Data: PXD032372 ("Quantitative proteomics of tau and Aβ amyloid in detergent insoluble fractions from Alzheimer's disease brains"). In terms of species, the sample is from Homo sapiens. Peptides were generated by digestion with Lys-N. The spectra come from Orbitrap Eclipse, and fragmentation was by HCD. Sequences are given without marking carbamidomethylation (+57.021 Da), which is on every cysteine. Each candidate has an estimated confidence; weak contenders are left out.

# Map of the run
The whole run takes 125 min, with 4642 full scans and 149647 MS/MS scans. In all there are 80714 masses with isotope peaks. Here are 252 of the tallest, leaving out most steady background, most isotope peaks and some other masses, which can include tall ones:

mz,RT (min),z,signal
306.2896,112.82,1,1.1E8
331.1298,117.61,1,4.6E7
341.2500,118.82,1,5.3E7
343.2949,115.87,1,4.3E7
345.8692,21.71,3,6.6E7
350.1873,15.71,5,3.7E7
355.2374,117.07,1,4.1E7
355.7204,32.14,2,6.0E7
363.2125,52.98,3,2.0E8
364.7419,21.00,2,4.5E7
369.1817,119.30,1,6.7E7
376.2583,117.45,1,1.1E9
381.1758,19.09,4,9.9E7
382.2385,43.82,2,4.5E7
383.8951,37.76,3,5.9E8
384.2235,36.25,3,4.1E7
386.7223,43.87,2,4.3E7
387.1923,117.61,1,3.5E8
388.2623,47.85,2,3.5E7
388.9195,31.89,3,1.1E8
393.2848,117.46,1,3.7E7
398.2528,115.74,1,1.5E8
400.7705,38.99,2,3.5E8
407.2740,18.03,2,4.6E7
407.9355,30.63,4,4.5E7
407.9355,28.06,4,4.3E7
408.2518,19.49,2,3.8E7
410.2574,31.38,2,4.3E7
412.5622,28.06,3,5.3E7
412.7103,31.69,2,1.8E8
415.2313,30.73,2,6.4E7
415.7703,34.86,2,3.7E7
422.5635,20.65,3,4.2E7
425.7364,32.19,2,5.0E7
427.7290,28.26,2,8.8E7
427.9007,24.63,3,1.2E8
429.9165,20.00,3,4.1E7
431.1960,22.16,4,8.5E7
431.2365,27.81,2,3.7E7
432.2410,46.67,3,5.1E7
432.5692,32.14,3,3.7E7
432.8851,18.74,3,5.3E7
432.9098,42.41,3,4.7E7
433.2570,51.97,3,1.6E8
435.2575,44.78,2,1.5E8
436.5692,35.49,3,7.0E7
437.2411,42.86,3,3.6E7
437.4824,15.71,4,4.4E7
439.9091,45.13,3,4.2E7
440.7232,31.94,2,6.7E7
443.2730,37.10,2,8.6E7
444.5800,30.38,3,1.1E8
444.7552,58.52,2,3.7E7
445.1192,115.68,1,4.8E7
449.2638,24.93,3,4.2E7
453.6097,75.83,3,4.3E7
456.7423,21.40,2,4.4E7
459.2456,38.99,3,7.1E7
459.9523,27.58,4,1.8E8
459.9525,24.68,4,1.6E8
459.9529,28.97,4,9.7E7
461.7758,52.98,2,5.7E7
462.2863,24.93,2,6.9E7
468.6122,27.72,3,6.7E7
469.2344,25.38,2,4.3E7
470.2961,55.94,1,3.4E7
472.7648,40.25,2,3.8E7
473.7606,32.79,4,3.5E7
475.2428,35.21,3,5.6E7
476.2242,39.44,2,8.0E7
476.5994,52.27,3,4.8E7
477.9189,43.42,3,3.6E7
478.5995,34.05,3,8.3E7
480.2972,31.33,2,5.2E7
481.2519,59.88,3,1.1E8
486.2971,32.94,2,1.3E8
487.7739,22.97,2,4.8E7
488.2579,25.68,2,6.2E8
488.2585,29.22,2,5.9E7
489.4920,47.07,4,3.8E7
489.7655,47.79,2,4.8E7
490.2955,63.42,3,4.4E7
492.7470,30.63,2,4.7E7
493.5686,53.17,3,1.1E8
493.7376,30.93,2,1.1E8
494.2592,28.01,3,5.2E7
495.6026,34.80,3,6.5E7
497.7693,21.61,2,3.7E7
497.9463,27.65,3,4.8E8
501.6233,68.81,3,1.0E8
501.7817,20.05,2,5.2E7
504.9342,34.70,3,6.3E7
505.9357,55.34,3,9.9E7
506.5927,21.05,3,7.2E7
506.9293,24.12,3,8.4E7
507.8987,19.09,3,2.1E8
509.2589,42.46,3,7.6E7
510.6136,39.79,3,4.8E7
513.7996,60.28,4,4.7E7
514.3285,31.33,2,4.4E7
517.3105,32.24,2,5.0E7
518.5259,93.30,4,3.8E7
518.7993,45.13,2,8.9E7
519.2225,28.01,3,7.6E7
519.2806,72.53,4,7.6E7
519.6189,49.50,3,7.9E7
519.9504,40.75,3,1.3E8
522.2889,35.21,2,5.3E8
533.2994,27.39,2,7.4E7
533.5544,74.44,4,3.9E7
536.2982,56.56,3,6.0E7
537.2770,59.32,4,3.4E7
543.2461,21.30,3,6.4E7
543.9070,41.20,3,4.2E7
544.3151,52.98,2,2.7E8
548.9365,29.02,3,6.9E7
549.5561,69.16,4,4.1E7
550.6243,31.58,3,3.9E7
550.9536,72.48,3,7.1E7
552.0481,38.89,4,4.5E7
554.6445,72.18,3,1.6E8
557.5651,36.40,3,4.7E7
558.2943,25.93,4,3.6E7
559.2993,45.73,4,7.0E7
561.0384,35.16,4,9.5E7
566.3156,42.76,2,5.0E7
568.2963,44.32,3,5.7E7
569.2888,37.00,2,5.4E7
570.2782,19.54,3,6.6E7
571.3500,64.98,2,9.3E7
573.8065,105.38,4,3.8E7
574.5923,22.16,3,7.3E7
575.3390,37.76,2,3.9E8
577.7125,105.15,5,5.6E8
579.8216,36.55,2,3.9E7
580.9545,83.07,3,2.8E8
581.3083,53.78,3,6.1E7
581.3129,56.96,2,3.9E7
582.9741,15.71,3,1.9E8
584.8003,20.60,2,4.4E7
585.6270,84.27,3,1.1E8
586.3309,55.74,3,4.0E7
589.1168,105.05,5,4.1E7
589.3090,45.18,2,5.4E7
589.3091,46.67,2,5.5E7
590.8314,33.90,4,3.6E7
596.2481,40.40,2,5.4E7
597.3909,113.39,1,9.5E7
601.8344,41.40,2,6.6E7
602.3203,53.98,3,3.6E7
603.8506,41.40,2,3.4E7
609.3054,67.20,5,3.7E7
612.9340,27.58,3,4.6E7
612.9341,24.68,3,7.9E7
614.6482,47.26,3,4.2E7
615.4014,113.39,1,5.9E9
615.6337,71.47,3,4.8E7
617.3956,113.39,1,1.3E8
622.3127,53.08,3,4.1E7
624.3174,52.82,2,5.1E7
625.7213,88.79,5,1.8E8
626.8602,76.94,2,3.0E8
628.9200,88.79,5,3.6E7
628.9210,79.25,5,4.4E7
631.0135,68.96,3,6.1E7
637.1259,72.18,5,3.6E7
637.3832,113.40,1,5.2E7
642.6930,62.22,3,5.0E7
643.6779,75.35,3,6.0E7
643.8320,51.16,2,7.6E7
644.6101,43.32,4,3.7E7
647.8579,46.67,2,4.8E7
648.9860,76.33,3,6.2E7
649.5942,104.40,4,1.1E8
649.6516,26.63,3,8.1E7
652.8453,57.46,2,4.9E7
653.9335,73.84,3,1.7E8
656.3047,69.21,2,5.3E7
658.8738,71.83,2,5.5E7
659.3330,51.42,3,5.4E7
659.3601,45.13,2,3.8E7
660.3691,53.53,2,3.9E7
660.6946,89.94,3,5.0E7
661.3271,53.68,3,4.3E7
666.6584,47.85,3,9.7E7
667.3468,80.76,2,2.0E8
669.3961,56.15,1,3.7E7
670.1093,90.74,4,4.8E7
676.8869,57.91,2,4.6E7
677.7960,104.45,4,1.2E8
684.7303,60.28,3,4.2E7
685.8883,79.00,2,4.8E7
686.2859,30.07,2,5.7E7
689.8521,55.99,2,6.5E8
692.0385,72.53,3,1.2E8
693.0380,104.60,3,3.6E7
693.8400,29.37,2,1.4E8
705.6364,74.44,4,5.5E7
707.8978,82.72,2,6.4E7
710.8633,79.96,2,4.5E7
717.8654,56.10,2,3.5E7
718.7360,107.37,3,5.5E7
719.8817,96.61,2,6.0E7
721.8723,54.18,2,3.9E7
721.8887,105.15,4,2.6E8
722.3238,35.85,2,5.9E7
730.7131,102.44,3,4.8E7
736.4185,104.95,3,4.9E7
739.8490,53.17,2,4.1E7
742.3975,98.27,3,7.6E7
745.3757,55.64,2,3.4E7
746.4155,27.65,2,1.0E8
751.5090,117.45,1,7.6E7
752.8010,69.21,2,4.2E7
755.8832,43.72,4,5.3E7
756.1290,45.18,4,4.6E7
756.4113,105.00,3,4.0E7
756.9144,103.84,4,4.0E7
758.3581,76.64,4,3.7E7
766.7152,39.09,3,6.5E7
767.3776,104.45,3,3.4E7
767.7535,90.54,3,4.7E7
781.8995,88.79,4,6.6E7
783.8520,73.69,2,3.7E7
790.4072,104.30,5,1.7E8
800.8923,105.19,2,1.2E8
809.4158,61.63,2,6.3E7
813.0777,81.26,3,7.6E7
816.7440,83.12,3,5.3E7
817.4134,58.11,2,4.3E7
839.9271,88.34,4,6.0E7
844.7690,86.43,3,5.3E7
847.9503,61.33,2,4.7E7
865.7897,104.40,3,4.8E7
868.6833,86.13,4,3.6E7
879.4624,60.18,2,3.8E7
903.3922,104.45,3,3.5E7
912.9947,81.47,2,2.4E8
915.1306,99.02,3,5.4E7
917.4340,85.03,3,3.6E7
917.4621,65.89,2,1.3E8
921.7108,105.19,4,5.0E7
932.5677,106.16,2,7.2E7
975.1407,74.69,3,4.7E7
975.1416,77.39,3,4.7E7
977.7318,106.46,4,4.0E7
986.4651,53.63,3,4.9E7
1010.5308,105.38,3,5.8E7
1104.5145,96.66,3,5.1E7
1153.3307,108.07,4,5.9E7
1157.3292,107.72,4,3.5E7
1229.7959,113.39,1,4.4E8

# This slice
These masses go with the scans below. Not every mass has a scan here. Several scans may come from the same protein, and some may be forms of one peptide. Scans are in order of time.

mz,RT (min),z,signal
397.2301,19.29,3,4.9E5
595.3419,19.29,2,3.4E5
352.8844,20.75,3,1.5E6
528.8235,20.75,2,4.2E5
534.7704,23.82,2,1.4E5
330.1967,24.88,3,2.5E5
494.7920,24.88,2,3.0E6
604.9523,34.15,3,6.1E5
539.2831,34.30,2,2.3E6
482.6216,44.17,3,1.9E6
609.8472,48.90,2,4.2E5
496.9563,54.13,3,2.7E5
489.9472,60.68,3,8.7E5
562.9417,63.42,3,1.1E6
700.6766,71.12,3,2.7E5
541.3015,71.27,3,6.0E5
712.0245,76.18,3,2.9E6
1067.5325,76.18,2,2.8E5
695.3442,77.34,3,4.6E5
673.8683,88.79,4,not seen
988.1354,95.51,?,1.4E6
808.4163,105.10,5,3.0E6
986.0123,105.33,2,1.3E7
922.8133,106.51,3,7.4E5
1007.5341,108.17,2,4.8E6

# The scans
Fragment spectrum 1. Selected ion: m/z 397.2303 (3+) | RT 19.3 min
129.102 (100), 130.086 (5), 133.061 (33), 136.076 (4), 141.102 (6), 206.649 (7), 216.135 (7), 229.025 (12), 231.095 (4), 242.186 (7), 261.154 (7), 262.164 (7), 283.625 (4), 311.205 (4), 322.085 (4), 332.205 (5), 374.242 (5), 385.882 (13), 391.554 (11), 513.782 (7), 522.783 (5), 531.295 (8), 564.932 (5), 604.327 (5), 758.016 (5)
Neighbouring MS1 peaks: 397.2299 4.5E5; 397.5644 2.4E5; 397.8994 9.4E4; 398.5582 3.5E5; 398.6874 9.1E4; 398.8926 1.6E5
Best hit: KSKIETEIKN - almost certain
From: Calcyclin-binding protein (CACYBP, Q9HB71)
Fragment assignments:
y1	133.061
b2	216.135
y2	261.154
y3	374.242
precursor-NH3³⁺	391.554
y9-NH3²⁺	522.783
y9²⁺	531.295
y5	604.327

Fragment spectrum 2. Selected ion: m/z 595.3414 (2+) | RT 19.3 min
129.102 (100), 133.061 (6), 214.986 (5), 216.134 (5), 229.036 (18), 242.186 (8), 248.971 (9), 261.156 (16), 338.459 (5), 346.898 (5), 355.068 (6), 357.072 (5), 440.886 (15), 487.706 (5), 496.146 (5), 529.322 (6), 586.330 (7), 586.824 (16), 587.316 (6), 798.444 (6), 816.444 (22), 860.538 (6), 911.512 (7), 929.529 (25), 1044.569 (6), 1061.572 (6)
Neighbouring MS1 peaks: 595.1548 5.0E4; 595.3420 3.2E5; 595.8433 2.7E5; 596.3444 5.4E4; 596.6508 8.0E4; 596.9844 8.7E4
Same neutral mass as scan 1, in a different charge state and at about the same time. Recurring here: that scan's b2, y1 and y2.
Best hit: KSKIETEIKN - almost certain
From: Calcyclin-binding protein (CACYBP, Q9HB71)
Fragment assignments:
y1	133.061
b2	216.134
y2	261.156
b9²⁺	529.322
precursor-H2O²⁺	586.330
precursor-NH3²⁺	586.824
b7-H2O	798.444
b7	816.444
b8-H2O	911.512
b8	929.529
y9-NH3	1044.569
y9	1061.572

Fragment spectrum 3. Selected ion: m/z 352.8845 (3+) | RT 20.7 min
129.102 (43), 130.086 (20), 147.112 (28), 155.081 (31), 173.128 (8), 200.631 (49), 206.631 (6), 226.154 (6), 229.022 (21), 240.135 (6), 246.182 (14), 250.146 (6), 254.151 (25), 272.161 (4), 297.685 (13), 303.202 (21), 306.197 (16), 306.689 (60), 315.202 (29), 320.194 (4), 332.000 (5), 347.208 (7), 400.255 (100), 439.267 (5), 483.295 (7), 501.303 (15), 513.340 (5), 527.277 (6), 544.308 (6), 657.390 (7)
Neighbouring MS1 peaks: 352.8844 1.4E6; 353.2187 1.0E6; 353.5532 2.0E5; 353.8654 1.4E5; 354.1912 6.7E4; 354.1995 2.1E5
Best hit: KEKASLPGVK - almost certain
From: Elongation factor 1-beta (EEF1B2, P24534)
Fragment assignments:
y1-H2O	129.102
y1-NH3	130.086
y1	147.112
int. PG	155.081
y4²⁺	200.631
b2-H2O	240.135
y2	246.182
int. PGV	254.151
int. ASL	272.161
y3	303.202
b6-H2O²⁺	320.194
precursor-NH3³⁺	347.208
y4	400.255
b4-H2O	439.267
y5	513.340
b5-NH3	527.277
b5	544.308
b6	657.390

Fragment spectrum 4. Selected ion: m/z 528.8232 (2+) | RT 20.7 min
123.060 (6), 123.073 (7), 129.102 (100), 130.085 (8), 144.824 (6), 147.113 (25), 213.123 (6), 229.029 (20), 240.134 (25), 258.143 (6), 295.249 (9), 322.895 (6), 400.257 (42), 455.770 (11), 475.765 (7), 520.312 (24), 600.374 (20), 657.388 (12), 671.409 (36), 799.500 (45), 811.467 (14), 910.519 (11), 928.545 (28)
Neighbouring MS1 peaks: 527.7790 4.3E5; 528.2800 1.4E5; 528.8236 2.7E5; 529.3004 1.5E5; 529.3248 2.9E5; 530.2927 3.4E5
The same neutral mass as scan 3, at another charge and at about the same time. The peaks in common include scan 3's b6, y1 and y4.
Best hit: KEKASLPGVK - almost certain
From: Elongation factor 1-beta (EEF1B2, P24534)
Fragment assignments:
y1-H2O	129.102
y1-NH3	130.085
y1	147.113
b2-H2O	240.134
b2	258.143
y4	400.257
b9²⁺	455.770
precursor-NH3²⁺	520.312
y6	600.374
b6	657.388
y7	671.409
y8	799.500
b8	811.467
b9	910.519
y9	928.545

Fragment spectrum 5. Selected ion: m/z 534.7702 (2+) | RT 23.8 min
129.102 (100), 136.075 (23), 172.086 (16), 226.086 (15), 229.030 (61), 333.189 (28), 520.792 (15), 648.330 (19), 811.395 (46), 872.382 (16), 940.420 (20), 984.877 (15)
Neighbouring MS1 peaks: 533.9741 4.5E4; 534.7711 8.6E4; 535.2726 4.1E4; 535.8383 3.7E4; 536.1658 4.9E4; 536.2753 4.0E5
Best hit: KEYSLDTRG - highly likely
From: Superkiller complex protein 8 (SKIC8, Q9GZS3)
Fragment assignments:
Imm-Y	136.075
y3	333.189
y6	648.330
y7	811.395
y8	940.420

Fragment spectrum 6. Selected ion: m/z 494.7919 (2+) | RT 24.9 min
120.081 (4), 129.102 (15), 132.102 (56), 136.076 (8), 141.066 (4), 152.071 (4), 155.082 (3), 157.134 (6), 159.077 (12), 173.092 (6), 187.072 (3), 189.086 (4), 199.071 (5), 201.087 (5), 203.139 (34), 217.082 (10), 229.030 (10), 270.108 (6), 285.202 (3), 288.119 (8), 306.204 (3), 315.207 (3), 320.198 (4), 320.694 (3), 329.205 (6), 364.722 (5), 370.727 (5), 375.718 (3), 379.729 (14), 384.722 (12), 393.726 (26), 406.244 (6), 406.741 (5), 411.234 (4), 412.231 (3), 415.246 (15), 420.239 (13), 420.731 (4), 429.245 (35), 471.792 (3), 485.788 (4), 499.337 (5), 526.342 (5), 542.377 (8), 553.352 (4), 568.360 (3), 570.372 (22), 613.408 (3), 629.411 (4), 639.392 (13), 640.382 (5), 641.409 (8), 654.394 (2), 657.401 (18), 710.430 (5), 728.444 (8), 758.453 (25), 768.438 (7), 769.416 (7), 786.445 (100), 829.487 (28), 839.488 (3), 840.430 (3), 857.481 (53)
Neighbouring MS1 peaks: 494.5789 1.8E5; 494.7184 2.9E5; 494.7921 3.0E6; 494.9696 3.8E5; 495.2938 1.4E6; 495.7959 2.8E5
Best hit: KRITASEAL - almost certain
From: Calcium/calmodulin-dependent protein kinase type II subunit delta (CAMK2D, Q13557)
Fragment assignments:
y1	132.102
int. AS-H2O	141.066
int. TA-H2O	155.082
int. AS	159.077
int. TA	173.092
int. SE-CO	189.086
int. SE-H2O	199.071
int. EA	201.087
y2	203.139
int. SE	217.082
int. ASE-H2O	270.108
b2	285.202
int. ASE	288.119
b6-H2O²⁺	320.198
b6-NH3²⁺	320.694
b6²⁺	329.205
b7-H2O²⁺	384.722
b7²⁺	393.726
b8-H2O²⁺	420.239
b8-NH3²⁺	420.731
b8²⁺	429.245
precursor-H2O²⁺	485.788
b4	499.337
a5	542.377
b5	570.372
a6	629.411
b6-H2O	639.392
b6-NH3	640.382
b6	657.401
a7	758.453
b7-H2O	768.438
b7-NH3	769.416
b7	786.445
a8	829.487
b8	857.481

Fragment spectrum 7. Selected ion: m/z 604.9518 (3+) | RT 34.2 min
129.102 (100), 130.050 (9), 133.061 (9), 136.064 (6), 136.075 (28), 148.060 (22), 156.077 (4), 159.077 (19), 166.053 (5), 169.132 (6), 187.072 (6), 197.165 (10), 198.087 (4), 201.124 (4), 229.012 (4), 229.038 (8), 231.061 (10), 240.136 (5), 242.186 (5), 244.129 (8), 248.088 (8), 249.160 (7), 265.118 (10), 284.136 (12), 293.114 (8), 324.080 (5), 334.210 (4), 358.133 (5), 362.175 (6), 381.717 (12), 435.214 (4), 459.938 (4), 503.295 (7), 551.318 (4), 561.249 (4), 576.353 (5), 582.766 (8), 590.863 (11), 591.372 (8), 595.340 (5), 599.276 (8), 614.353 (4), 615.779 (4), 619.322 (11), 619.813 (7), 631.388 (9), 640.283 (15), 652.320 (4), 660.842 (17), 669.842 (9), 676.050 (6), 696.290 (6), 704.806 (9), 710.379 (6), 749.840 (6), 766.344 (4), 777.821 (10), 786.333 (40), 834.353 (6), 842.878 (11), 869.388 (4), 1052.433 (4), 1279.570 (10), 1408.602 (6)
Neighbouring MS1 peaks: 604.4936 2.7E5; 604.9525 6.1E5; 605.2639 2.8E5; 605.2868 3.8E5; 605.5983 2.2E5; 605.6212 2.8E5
Best hit: KIYEDGDDDMKRTIN - almost certain
From: Calcyclin-binding protein (CACYBP, Q9HB71)
Fragment assignments:
y1	133.061
Imm-Y	136.075
b2	242.186
y6²⁺	381.717
y4	503.295
y10²⁺	582.766
precursor-NH3³⁺	599.276
y5	631.388
y11²⁺	640.283
y12-NH3²⁺	696.290
y12²⁺	704.806
y13-NH3²⁺	777.821
y13²⁺	786.333
y14²⁺	842.878
y11	1279.570
y12	1408.602

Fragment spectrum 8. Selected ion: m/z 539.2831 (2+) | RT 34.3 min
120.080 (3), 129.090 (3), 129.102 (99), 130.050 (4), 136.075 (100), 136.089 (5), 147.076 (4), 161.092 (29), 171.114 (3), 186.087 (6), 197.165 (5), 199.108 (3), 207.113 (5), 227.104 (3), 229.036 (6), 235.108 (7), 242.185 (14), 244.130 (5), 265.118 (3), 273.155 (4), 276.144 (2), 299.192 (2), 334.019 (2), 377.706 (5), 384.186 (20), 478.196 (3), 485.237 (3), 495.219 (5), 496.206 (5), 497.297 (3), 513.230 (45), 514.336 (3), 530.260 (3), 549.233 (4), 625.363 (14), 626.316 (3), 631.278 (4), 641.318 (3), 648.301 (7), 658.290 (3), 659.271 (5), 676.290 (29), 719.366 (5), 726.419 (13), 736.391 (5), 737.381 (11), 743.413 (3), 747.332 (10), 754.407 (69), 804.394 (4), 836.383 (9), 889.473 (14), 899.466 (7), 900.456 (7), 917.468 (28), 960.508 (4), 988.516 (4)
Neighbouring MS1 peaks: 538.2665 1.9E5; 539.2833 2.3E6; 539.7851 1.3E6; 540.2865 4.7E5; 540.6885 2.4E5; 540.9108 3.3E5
Best hit: KIPTGQEYAA - almost certain
From: Calcium/calmodulin-dependent protein kinase type II subunit delta (CAMK2D, Q13557)
Fragment assignments:
Imm-Y	136.075
y2	161.092
int. PT-CO	171.114
int. GQ	186.087
int. PT	199.108
int. YA-CO	207.113
int. YA	235.108
b2	242.185
b7²⁺	377.706
int. PTGQ	384.186
int. PTGQE	513.230
b6	625.363
int. PTGQEY	676.290
b7-H2O	736.391
b7-NH3	737.381
b7	754.407
y8	836.383
a8	889.473
b8-H2O	899.466
b8-NH3	900.456
b8	917.468
a9	960.508
b9	988.516

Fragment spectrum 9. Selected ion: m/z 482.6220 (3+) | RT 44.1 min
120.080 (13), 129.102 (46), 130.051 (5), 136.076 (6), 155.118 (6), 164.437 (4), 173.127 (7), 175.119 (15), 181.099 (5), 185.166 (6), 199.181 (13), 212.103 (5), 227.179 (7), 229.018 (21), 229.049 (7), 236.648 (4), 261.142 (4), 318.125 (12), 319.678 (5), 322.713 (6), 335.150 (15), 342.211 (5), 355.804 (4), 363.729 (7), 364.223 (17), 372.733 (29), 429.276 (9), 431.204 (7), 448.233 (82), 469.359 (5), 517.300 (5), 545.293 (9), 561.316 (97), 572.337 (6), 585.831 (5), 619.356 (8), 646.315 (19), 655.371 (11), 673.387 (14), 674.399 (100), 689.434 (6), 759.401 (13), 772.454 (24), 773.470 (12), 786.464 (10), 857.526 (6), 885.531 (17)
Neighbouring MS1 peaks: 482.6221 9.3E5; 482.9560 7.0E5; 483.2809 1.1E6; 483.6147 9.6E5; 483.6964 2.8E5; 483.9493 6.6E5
Best hit: KVKTDTVLILCR - almost certain
From: Calcyclin-binding protein (CACYBP, Q9HB71)
Fragment assignments:
y1	175.119
y2-NH3	318.125
y2	335.150
y3-NH3	431.204
y3	448.233
y4	561.316
b5	572.337
b6-H2O	655.371
b6	673.387
y5	674.399
b7	772.454
y6	773.470
b8	885.531

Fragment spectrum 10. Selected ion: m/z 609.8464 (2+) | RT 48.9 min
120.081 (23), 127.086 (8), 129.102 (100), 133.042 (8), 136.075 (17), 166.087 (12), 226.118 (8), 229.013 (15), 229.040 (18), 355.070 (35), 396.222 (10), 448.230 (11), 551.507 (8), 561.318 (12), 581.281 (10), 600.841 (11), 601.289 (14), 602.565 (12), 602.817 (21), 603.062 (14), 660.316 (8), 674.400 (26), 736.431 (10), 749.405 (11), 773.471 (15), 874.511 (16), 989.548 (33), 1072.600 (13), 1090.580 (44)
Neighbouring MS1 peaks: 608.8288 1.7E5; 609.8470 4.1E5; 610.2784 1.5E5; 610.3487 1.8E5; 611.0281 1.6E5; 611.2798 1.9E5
Compared with scan 9, this peptide measures about 227.17 Da lighter. Shared peaks include scan 9's y3, y4, y5 and y6.
Best hit: KTDTVLILCR - almost certain
From: Calcyclin-binding protein (CACYBP, Q9HB71)
Fragment assignments:
Imm-C(cam)	133.042
y3	448.230
y4	561.318
precursor-H2O²⁺	600.841
y5	674.400
y6	773.471
y7	874.511
y8	989.548
y9-H2O	1072.600
y9	1090.580

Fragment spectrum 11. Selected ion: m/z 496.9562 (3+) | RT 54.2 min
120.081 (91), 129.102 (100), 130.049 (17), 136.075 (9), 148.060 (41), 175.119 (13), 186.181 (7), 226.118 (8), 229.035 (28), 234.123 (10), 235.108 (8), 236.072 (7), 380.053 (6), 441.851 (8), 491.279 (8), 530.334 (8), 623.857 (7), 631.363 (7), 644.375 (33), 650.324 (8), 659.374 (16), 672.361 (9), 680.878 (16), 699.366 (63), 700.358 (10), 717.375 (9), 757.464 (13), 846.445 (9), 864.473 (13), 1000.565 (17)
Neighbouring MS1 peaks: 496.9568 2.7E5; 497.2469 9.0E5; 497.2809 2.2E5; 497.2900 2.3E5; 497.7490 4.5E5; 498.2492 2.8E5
Best hit: KNFVDKINLIER - almost certain
From: DmX-like protein 2 (DMXL2, Q8TDJ6)
Fragment assignments:
Imm-F	120.081
y1	175.119
b2-NH3	226.118
precursor-NH3³⁺	491.279
y4	530.334
y10²⁺	623.857
y5	644.375
y11-NH3²⁺	672.361
y11²⁺	680.878
y6	757.464
y8	1000.565

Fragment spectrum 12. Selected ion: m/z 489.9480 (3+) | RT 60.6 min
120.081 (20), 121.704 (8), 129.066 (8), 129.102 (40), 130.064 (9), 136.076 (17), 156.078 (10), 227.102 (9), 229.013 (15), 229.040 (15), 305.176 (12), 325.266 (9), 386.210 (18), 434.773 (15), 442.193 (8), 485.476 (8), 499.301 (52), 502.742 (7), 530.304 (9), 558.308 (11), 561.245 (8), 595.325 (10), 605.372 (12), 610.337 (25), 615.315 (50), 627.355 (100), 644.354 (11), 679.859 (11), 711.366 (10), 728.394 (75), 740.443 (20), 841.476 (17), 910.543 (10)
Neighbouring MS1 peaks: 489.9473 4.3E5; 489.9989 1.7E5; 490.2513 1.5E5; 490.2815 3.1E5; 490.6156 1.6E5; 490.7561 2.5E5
Best hit: KN(deam)NTVGLIQLNRP - highly likely; KNN(deam)TVGLIQLNRP - less likely
The fragments leave the site open.
From: Enoyl-CoA hydratase, mitochondrial (ECHS1, P30084)
Fragment assignments (top candidate):
b2-NH3	227.102
y3	386.210
b4-NH3	442.193
y4	499.301
y5-NH3	610.337
b6	615.315
y5	627.355
b7-NH3	711.366
b7	728.394
y6	740.443
b8	841.476
y8	910.543

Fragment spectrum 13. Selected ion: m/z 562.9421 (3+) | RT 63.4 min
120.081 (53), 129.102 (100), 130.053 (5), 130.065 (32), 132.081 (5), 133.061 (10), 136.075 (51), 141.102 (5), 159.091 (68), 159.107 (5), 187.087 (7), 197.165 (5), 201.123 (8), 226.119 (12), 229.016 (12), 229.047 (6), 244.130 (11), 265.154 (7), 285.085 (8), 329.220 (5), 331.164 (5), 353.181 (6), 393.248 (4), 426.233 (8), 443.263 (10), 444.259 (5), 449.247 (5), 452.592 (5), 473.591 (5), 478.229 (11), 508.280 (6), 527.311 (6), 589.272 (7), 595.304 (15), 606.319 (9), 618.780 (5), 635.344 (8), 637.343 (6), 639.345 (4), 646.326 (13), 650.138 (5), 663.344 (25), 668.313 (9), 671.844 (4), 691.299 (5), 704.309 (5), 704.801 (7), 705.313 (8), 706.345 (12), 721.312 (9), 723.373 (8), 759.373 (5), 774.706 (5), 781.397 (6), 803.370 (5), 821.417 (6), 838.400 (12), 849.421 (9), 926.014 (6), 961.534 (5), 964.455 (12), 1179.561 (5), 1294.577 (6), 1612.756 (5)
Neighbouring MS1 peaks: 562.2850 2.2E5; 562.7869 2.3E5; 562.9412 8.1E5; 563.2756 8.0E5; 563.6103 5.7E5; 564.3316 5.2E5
Best hit: KISNYGWDQSDKFV - almost certain
From: Calcyclin-binding protein (CACYBP, Q9HB71)
Fragment assignments:
Imm-F	120.081
Imm-Y	136.075
Imm-W	159.091
int. IS	201.123
int. DK	244.130
y2	265.154
b3	329.220
int. SDK	331.164
y6-H2O²⁺	353.181
y3	393.248
b4-NH3	426.233
b4	443.263
int. ISNY	478.229
y4	508.280
y5	595.304
b5	606.319
b6-NH3	646.326
b6	663.344
y6-NH3	706.345
y6	723.373
y7	838.400
b7	849.421
b8	964.455
b10	1179.561
b11	1294.577

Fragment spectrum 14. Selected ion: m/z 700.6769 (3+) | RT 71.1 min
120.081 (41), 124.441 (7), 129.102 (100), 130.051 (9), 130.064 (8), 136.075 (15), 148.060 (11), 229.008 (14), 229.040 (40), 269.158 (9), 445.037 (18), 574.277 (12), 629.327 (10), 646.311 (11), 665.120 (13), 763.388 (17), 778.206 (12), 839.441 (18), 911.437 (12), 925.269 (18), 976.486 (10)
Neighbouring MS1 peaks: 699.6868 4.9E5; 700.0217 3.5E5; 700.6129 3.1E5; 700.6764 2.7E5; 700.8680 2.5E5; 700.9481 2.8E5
Best hit: KESVNAAFEM(ox)TLTEGSKLE - about even
From: Enoyl-CoA hydratase, mitochondrial (ECHS1, P30084), if the peptide is right
Fragment assignments:
Imm-F	120.081
y1-H2O	130.051
y1	148.060
b6	629.327
y7	763.388
b17-H2O²⁺	911.437
b9	976.486

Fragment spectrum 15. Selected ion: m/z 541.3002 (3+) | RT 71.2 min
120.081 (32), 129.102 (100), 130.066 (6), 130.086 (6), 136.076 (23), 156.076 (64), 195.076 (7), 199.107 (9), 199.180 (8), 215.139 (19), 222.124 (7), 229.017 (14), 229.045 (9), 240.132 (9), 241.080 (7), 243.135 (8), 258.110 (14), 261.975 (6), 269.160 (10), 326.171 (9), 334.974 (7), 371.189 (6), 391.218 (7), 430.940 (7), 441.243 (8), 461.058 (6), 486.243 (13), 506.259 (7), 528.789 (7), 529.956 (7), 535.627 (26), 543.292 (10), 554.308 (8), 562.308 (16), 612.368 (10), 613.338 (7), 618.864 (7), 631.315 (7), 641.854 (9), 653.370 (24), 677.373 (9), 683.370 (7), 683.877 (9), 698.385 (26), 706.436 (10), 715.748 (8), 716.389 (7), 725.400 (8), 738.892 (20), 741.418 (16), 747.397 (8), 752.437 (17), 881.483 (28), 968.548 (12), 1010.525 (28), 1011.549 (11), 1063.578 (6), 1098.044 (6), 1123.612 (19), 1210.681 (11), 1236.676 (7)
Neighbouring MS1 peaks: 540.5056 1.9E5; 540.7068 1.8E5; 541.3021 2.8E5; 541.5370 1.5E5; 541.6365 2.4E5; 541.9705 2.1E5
Best hit: KQEILEEVVRELH - almost certain
From: Ena/VASP-like protein (EVL, Q9UI08)
Fragment assignments:
b2-H2O²⁺	120.081
y1	156.076
int. EI-CO	215.139
b2-NH3	240.132
int. EI	243.135
int. QE	258.110
y2	269.160
int. QEI	371.189
y7²⁺	441.243
precursor-NH3³⁺	535.627
y4	554.308
y9²⁺	562.308
b5	612.368
y5	653.370
b11²⁺	677.373
y11²⁺	683.370
y11²⁺ 13C	683.877
b12-NH3²⁺	725.400
y12-NH3²⁺	738.892
b6	741.418
y12²⁺	747.397
y6	752.437
y7	881.483
y8	1010.525
y9	1123.612
y10	1236.676

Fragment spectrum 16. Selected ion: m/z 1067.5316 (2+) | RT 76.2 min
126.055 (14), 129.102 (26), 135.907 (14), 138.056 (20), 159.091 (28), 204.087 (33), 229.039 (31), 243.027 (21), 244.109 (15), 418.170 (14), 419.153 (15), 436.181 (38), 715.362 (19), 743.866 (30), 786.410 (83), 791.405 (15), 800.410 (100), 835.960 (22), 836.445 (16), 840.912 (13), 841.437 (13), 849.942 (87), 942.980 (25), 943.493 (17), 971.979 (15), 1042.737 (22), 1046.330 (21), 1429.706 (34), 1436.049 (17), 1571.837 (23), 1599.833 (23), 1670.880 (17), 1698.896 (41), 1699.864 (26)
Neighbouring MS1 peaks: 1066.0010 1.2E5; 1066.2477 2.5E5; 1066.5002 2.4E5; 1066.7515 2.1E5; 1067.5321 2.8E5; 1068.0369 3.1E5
Best hit: KLEECVRSIQADGLVWGSS - highly likely
From: Elongation factor 1-beta (EEF1B2, P24534)
Fragment assignments:
Imm-W	159.091
int. WG	244.109
y4-H2O	418.170
y4	436.181
b12²⁺	715.362
b13²⁺	743.866
b14-H2O²⁺	791.405
b14²⁺	800.410
b15-NH3²⁺	841.437
b15²⁺	849.942
b16²⁺	942.980
b12	1429.706
a15	1670.880
b15	1698.896

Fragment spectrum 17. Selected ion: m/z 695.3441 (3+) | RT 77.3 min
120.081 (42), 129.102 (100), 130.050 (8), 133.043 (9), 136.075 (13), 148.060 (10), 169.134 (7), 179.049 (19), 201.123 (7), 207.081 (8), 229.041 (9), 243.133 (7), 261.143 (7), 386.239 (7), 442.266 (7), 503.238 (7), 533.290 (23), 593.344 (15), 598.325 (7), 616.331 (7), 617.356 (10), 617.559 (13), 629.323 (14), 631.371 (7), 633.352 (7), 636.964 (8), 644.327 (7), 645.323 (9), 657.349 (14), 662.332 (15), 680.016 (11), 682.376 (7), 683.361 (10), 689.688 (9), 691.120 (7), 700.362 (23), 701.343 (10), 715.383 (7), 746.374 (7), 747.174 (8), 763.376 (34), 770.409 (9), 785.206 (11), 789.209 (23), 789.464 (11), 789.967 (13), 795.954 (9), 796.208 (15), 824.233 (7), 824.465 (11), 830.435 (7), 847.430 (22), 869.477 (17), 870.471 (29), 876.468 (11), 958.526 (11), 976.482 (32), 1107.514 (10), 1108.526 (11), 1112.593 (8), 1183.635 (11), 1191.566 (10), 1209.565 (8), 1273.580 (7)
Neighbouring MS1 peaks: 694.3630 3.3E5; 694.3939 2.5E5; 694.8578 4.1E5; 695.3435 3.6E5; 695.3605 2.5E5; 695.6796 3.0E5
Best hit: KESVNAAFEMTLTEGSKLE - almost certain
From: Enoyl-CoA hydratase, mitochondrial (ECHS1, P30084)
Fragment assignments:
Imm-F	120.081
y1-H2O	130.050
y1	148.060
y2-H2O	243.133
y2	261.143
int. GSKL	386.239
y5	533.290
b6	629.323
y6-H2O	644.327
y6	662.332
b7	700.362
y7	763.376
b8	847.430
y8	876.468
b9	976.482
b10	1107.514
b10 13C	1108.526

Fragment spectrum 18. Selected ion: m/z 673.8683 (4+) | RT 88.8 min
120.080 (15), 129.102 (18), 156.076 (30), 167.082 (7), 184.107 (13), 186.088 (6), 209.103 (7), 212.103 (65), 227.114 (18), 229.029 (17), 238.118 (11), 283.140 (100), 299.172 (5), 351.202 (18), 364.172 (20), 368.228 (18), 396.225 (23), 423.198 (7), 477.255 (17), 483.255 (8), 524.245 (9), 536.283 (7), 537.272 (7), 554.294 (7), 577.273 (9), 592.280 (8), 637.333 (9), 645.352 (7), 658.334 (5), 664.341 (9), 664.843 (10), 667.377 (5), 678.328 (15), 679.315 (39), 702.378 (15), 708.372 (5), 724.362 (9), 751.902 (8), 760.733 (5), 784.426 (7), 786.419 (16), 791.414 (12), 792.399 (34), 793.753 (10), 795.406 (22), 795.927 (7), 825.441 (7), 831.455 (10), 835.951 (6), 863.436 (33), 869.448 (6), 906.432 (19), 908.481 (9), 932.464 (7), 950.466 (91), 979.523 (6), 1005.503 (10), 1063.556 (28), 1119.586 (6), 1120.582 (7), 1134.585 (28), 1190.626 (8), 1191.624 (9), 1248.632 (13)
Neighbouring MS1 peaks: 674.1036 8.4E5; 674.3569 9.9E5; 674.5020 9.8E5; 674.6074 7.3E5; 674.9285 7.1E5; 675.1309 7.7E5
Best hit: KKIAMDILNYVGRADGKRGSWRTG - about even
From: Afadin- and alpha-actinin-binding protein (SSX2IP, Q9Y2D8), if the peptide is right
Fragment assignments:
b2²⁺	129.102
y13²⁺	702.378
y14²⁺	751.902
b15-H2O²⁺	835.951
y10	1119.586
y10 13C	1120.582
y11	1190.626
y11 13C	1191.624

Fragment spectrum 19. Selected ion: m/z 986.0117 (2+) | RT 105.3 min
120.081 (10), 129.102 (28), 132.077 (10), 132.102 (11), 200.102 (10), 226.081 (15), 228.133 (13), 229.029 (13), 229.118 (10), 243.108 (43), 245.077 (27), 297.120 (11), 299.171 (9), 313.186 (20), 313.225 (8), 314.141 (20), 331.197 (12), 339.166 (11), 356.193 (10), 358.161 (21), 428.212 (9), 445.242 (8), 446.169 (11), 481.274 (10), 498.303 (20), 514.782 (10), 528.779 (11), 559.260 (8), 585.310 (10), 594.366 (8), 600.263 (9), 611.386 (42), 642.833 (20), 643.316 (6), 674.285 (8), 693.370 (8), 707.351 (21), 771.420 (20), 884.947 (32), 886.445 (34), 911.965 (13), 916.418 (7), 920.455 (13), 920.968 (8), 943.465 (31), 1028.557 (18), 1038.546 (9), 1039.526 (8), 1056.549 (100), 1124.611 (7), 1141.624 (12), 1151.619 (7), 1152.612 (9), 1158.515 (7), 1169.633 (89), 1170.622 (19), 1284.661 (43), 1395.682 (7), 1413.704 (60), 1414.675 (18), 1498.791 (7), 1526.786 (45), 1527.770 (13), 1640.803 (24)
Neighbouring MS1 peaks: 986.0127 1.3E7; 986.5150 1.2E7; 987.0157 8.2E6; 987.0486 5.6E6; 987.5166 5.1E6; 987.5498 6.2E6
Best hit: KALNALCDGLIDELNQAL - almost certain
From: Enoyl-CoA hydratase, mitochondrial (ECHS1, P30084)
Fragment assignments:
y1	132.102
int. QA	200.102
int. LN	228.133
int. ID	229.118
int. NQ	243.108
int. DE	245.077
int. ALN	299.171
y3-H2O	313.186
b3	313.225
y3	331.197
int. LNQ	356.193
int. IDE	358.161
y4-NH3	428.212
y4	445.242
int. LCDG	446.169
b5-NH3	481.274
b5	498.303
b10²⁺	528.779
b6-NH3	594.366
b6	611.386
b12²⁺	642.833
b13²⁺	707.351
b7	771.420
b16²⁺	884.947
b8	886.445
b9	943.465
y9	1028.557
b10-H2O	1038.546
b10-NH3	1039.526
b10	1056.549
b11-H2O	1151.619
b11-NH3	1152.612
b11	1169.633
b12	1284.661
b13-H2O	1395.682
b13	1413.704
a14	1498.791
b14	1526.786

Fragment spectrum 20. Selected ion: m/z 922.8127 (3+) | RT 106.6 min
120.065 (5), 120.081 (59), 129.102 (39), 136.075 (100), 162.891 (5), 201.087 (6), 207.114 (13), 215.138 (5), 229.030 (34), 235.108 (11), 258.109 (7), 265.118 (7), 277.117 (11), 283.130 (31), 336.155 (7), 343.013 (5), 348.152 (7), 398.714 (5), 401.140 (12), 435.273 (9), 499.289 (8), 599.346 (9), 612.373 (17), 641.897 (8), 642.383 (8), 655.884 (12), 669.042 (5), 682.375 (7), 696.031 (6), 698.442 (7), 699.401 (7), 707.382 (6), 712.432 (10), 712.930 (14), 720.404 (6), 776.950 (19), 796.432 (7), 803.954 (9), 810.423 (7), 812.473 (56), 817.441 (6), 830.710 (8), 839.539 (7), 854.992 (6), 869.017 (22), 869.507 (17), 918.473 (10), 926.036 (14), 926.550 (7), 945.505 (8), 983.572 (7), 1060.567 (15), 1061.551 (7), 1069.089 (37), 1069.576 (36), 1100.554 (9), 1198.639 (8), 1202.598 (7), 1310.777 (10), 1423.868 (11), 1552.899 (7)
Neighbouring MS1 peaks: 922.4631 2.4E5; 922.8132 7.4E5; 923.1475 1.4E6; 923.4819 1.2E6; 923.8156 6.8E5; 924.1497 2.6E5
Best hit: KQEIIKVTEQLIEAINNGDFEAYT - almost certain
From: Calcium/calmodulin-dependent protein kinase type II subunit delta (CAMK2D, Q13557)
Fragment assignments:
y1	120.065
b2-H2O²⁺	120.081
Imm-Y	136.075
int. EA	201.087
int. AY-CO	207.114
int. AY	235.108
int. QE	258.109
y2-H2O	265.118
int. FE	277.117
y2	283.130
y3-H2O	336.155
int. NNGD	401.140
b4	499.289
b10²⁺	599.346
b5	612.373
b11²⁺	655.884
b12²⁺	712.432
b12²⁺ 13C	712.930
b13²⁺	776.950
b14-NH3²⁺	803.954
b14²⁺	812.473
b7	839.539
b15²⁺	869.017
b16²⁺	926.036
b19-NH3²⁺	1060.567
b19²⁺	1069.089
b21-NH3²⁺	1198.639
b11	1310.777
b12	1423.868
b13	1552.899

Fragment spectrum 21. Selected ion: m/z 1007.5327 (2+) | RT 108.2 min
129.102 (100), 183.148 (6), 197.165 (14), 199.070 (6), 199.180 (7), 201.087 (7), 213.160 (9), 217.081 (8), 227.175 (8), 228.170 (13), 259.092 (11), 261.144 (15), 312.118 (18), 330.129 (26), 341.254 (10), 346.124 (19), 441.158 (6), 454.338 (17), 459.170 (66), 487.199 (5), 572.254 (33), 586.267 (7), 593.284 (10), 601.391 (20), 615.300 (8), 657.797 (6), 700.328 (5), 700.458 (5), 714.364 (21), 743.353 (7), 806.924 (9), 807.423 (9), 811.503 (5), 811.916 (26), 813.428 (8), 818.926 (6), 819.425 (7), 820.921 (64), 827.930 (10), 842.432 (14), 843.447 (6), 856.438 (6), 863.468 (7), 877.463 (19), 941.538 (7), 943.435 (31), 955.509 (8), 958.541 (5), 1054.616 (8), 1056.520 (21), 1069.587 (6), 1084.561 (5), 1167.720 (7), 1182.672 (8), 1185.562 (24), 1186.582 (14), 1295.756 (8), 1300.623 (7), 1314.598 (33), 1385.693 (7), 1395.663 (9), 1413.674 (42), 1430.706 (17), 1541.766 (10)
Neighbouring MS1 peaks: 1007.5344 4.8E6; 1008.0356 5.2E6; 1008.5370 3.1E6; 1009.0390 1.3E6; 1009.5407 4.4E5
Best hit: (ac)-ASEELQKDLEEVKVLLE - almost certain
From: Calcyclin-binding protein (CACYBP, Q9HB71)
Fragment assignments:
int. SE-H2O	199.070
int. LL-CO	199.180
b2	201.087
int. VL	213.160
int. SE	217.081
int. LL	227.175
int. VK	228.170
int. EE	259.092
y2	261.144
b3-H2O	312.118
b3	330.129
int. KVL	341.254
int. SEE	346.124
b4-H2O	441.158
int. KVLL	454.338
b4	459.170
int. DLEE	487.199
b5	572.254
b10²⁺	593.284
y5	601.391
y6	700.458
b14-H2O²⁺	811.916
b14²⁺	820.921
b15²⁺	877.463
b8	943.435
y8	958.541
b9	1056.520
b10	1185.562
b11	1314.598
b12-H2O	1395.663
b12	1413.674
b13	1541.766

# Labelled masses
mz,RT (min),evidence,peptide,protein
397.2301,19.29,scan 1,KSKIETEIKN,CACYBP
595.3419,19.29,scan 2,KSKIETEIKN,CACYBP
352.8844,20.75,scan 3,KEKASLPGVK,EEF1B2
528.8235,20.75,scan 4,KEKASLPGVK,EEF1B2
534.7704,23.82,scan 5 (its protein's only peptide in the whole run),KEYSLDTRG,SKIC8 (rests on one peptide)
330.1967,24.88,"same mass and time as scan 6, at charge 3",KRITASEAL,CAMK2D
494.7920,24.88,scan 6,KRITASEAL,CAMK2D
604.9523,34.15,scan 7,KIYEDGDDDMKRTIN,CACYBP
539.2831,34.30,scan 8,KIPTGQEYAA,CAMK2D
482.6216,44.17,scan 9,KVKTDTVLILCR,CACYBP
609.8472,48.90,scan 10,KTDTVLILCR,CACYBP
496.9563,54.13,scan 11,KNFVDKINLIER,DMXL2
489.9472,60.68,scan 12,KN(deam)NTVGLIQLNRP (site uncertain),ECHS1
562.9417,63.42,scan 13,KISNYGWDQSDKFV,CACYBP
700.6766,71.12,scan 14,KESVNAAFEM(ox)TLTEGSKLE (uncertain),"ECHS1, if the peptide is right"
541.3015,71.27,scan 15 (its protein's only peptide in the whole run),KQEILEEVVRELH,EVL (rests on one peptide)
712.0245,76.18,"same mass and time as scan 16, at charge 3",KLEECVRSIQADGLVWGSS,EEF1B2
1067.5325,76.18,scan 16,KLEECVRSIQADGLVWGSS,EEF1B2
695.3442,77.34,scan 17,KESVNAAFEMTLTEGSKLE,ECHS1
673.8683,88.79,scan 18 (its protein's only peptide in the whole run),KKIAMDILNYVGRADGKRGSWRTG (uncertain),"SSX2IP, if the peptide is right (rests on one peptide)"
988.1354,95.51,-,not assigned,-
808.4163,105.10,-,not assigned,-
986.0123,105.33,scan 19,KALNALCDGLIDELNQAL,ECHS1
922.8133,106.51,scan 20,KQEIIKVTEQLIEAINNGDFEAYT,CAMK2D
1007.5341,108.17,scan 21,(ac)-ASEELQKDLEEVKVLLE,CACYBP

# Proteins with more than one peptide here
- Scans 1, 2, 7, 9, 10, 13 and 21: 6 peptides of Calcyclin-binding protein (CACYBP, Q9HB71). These scans cover residues 2-18, 33-42, 74-87, 144-155 and 197-211 of its 228 residues.
- Scans 3, 4 and 16: 2 peptides of Elongation factor 1-beta (EEF1B2, P24534). These scans cover residues 64-73 and 157-175 of its 225 residues.
- Scans 6, 8 and 20: 3 peptides of Calcium/calmodulin-dependent protein kinase type II subunit delta (CAMK2D, Q13557). These scans cover residues 33-42, 259-267 and 347-370 of its 499 residues.
- Scans 12, 17 and 19: 3 peptides of Enoyl-CoA hydratase, mitochondrial (ECHS1, P30084). These scans cover residues 43-73 and 241-259 of its 290 residues. Scan 14 may belong here too.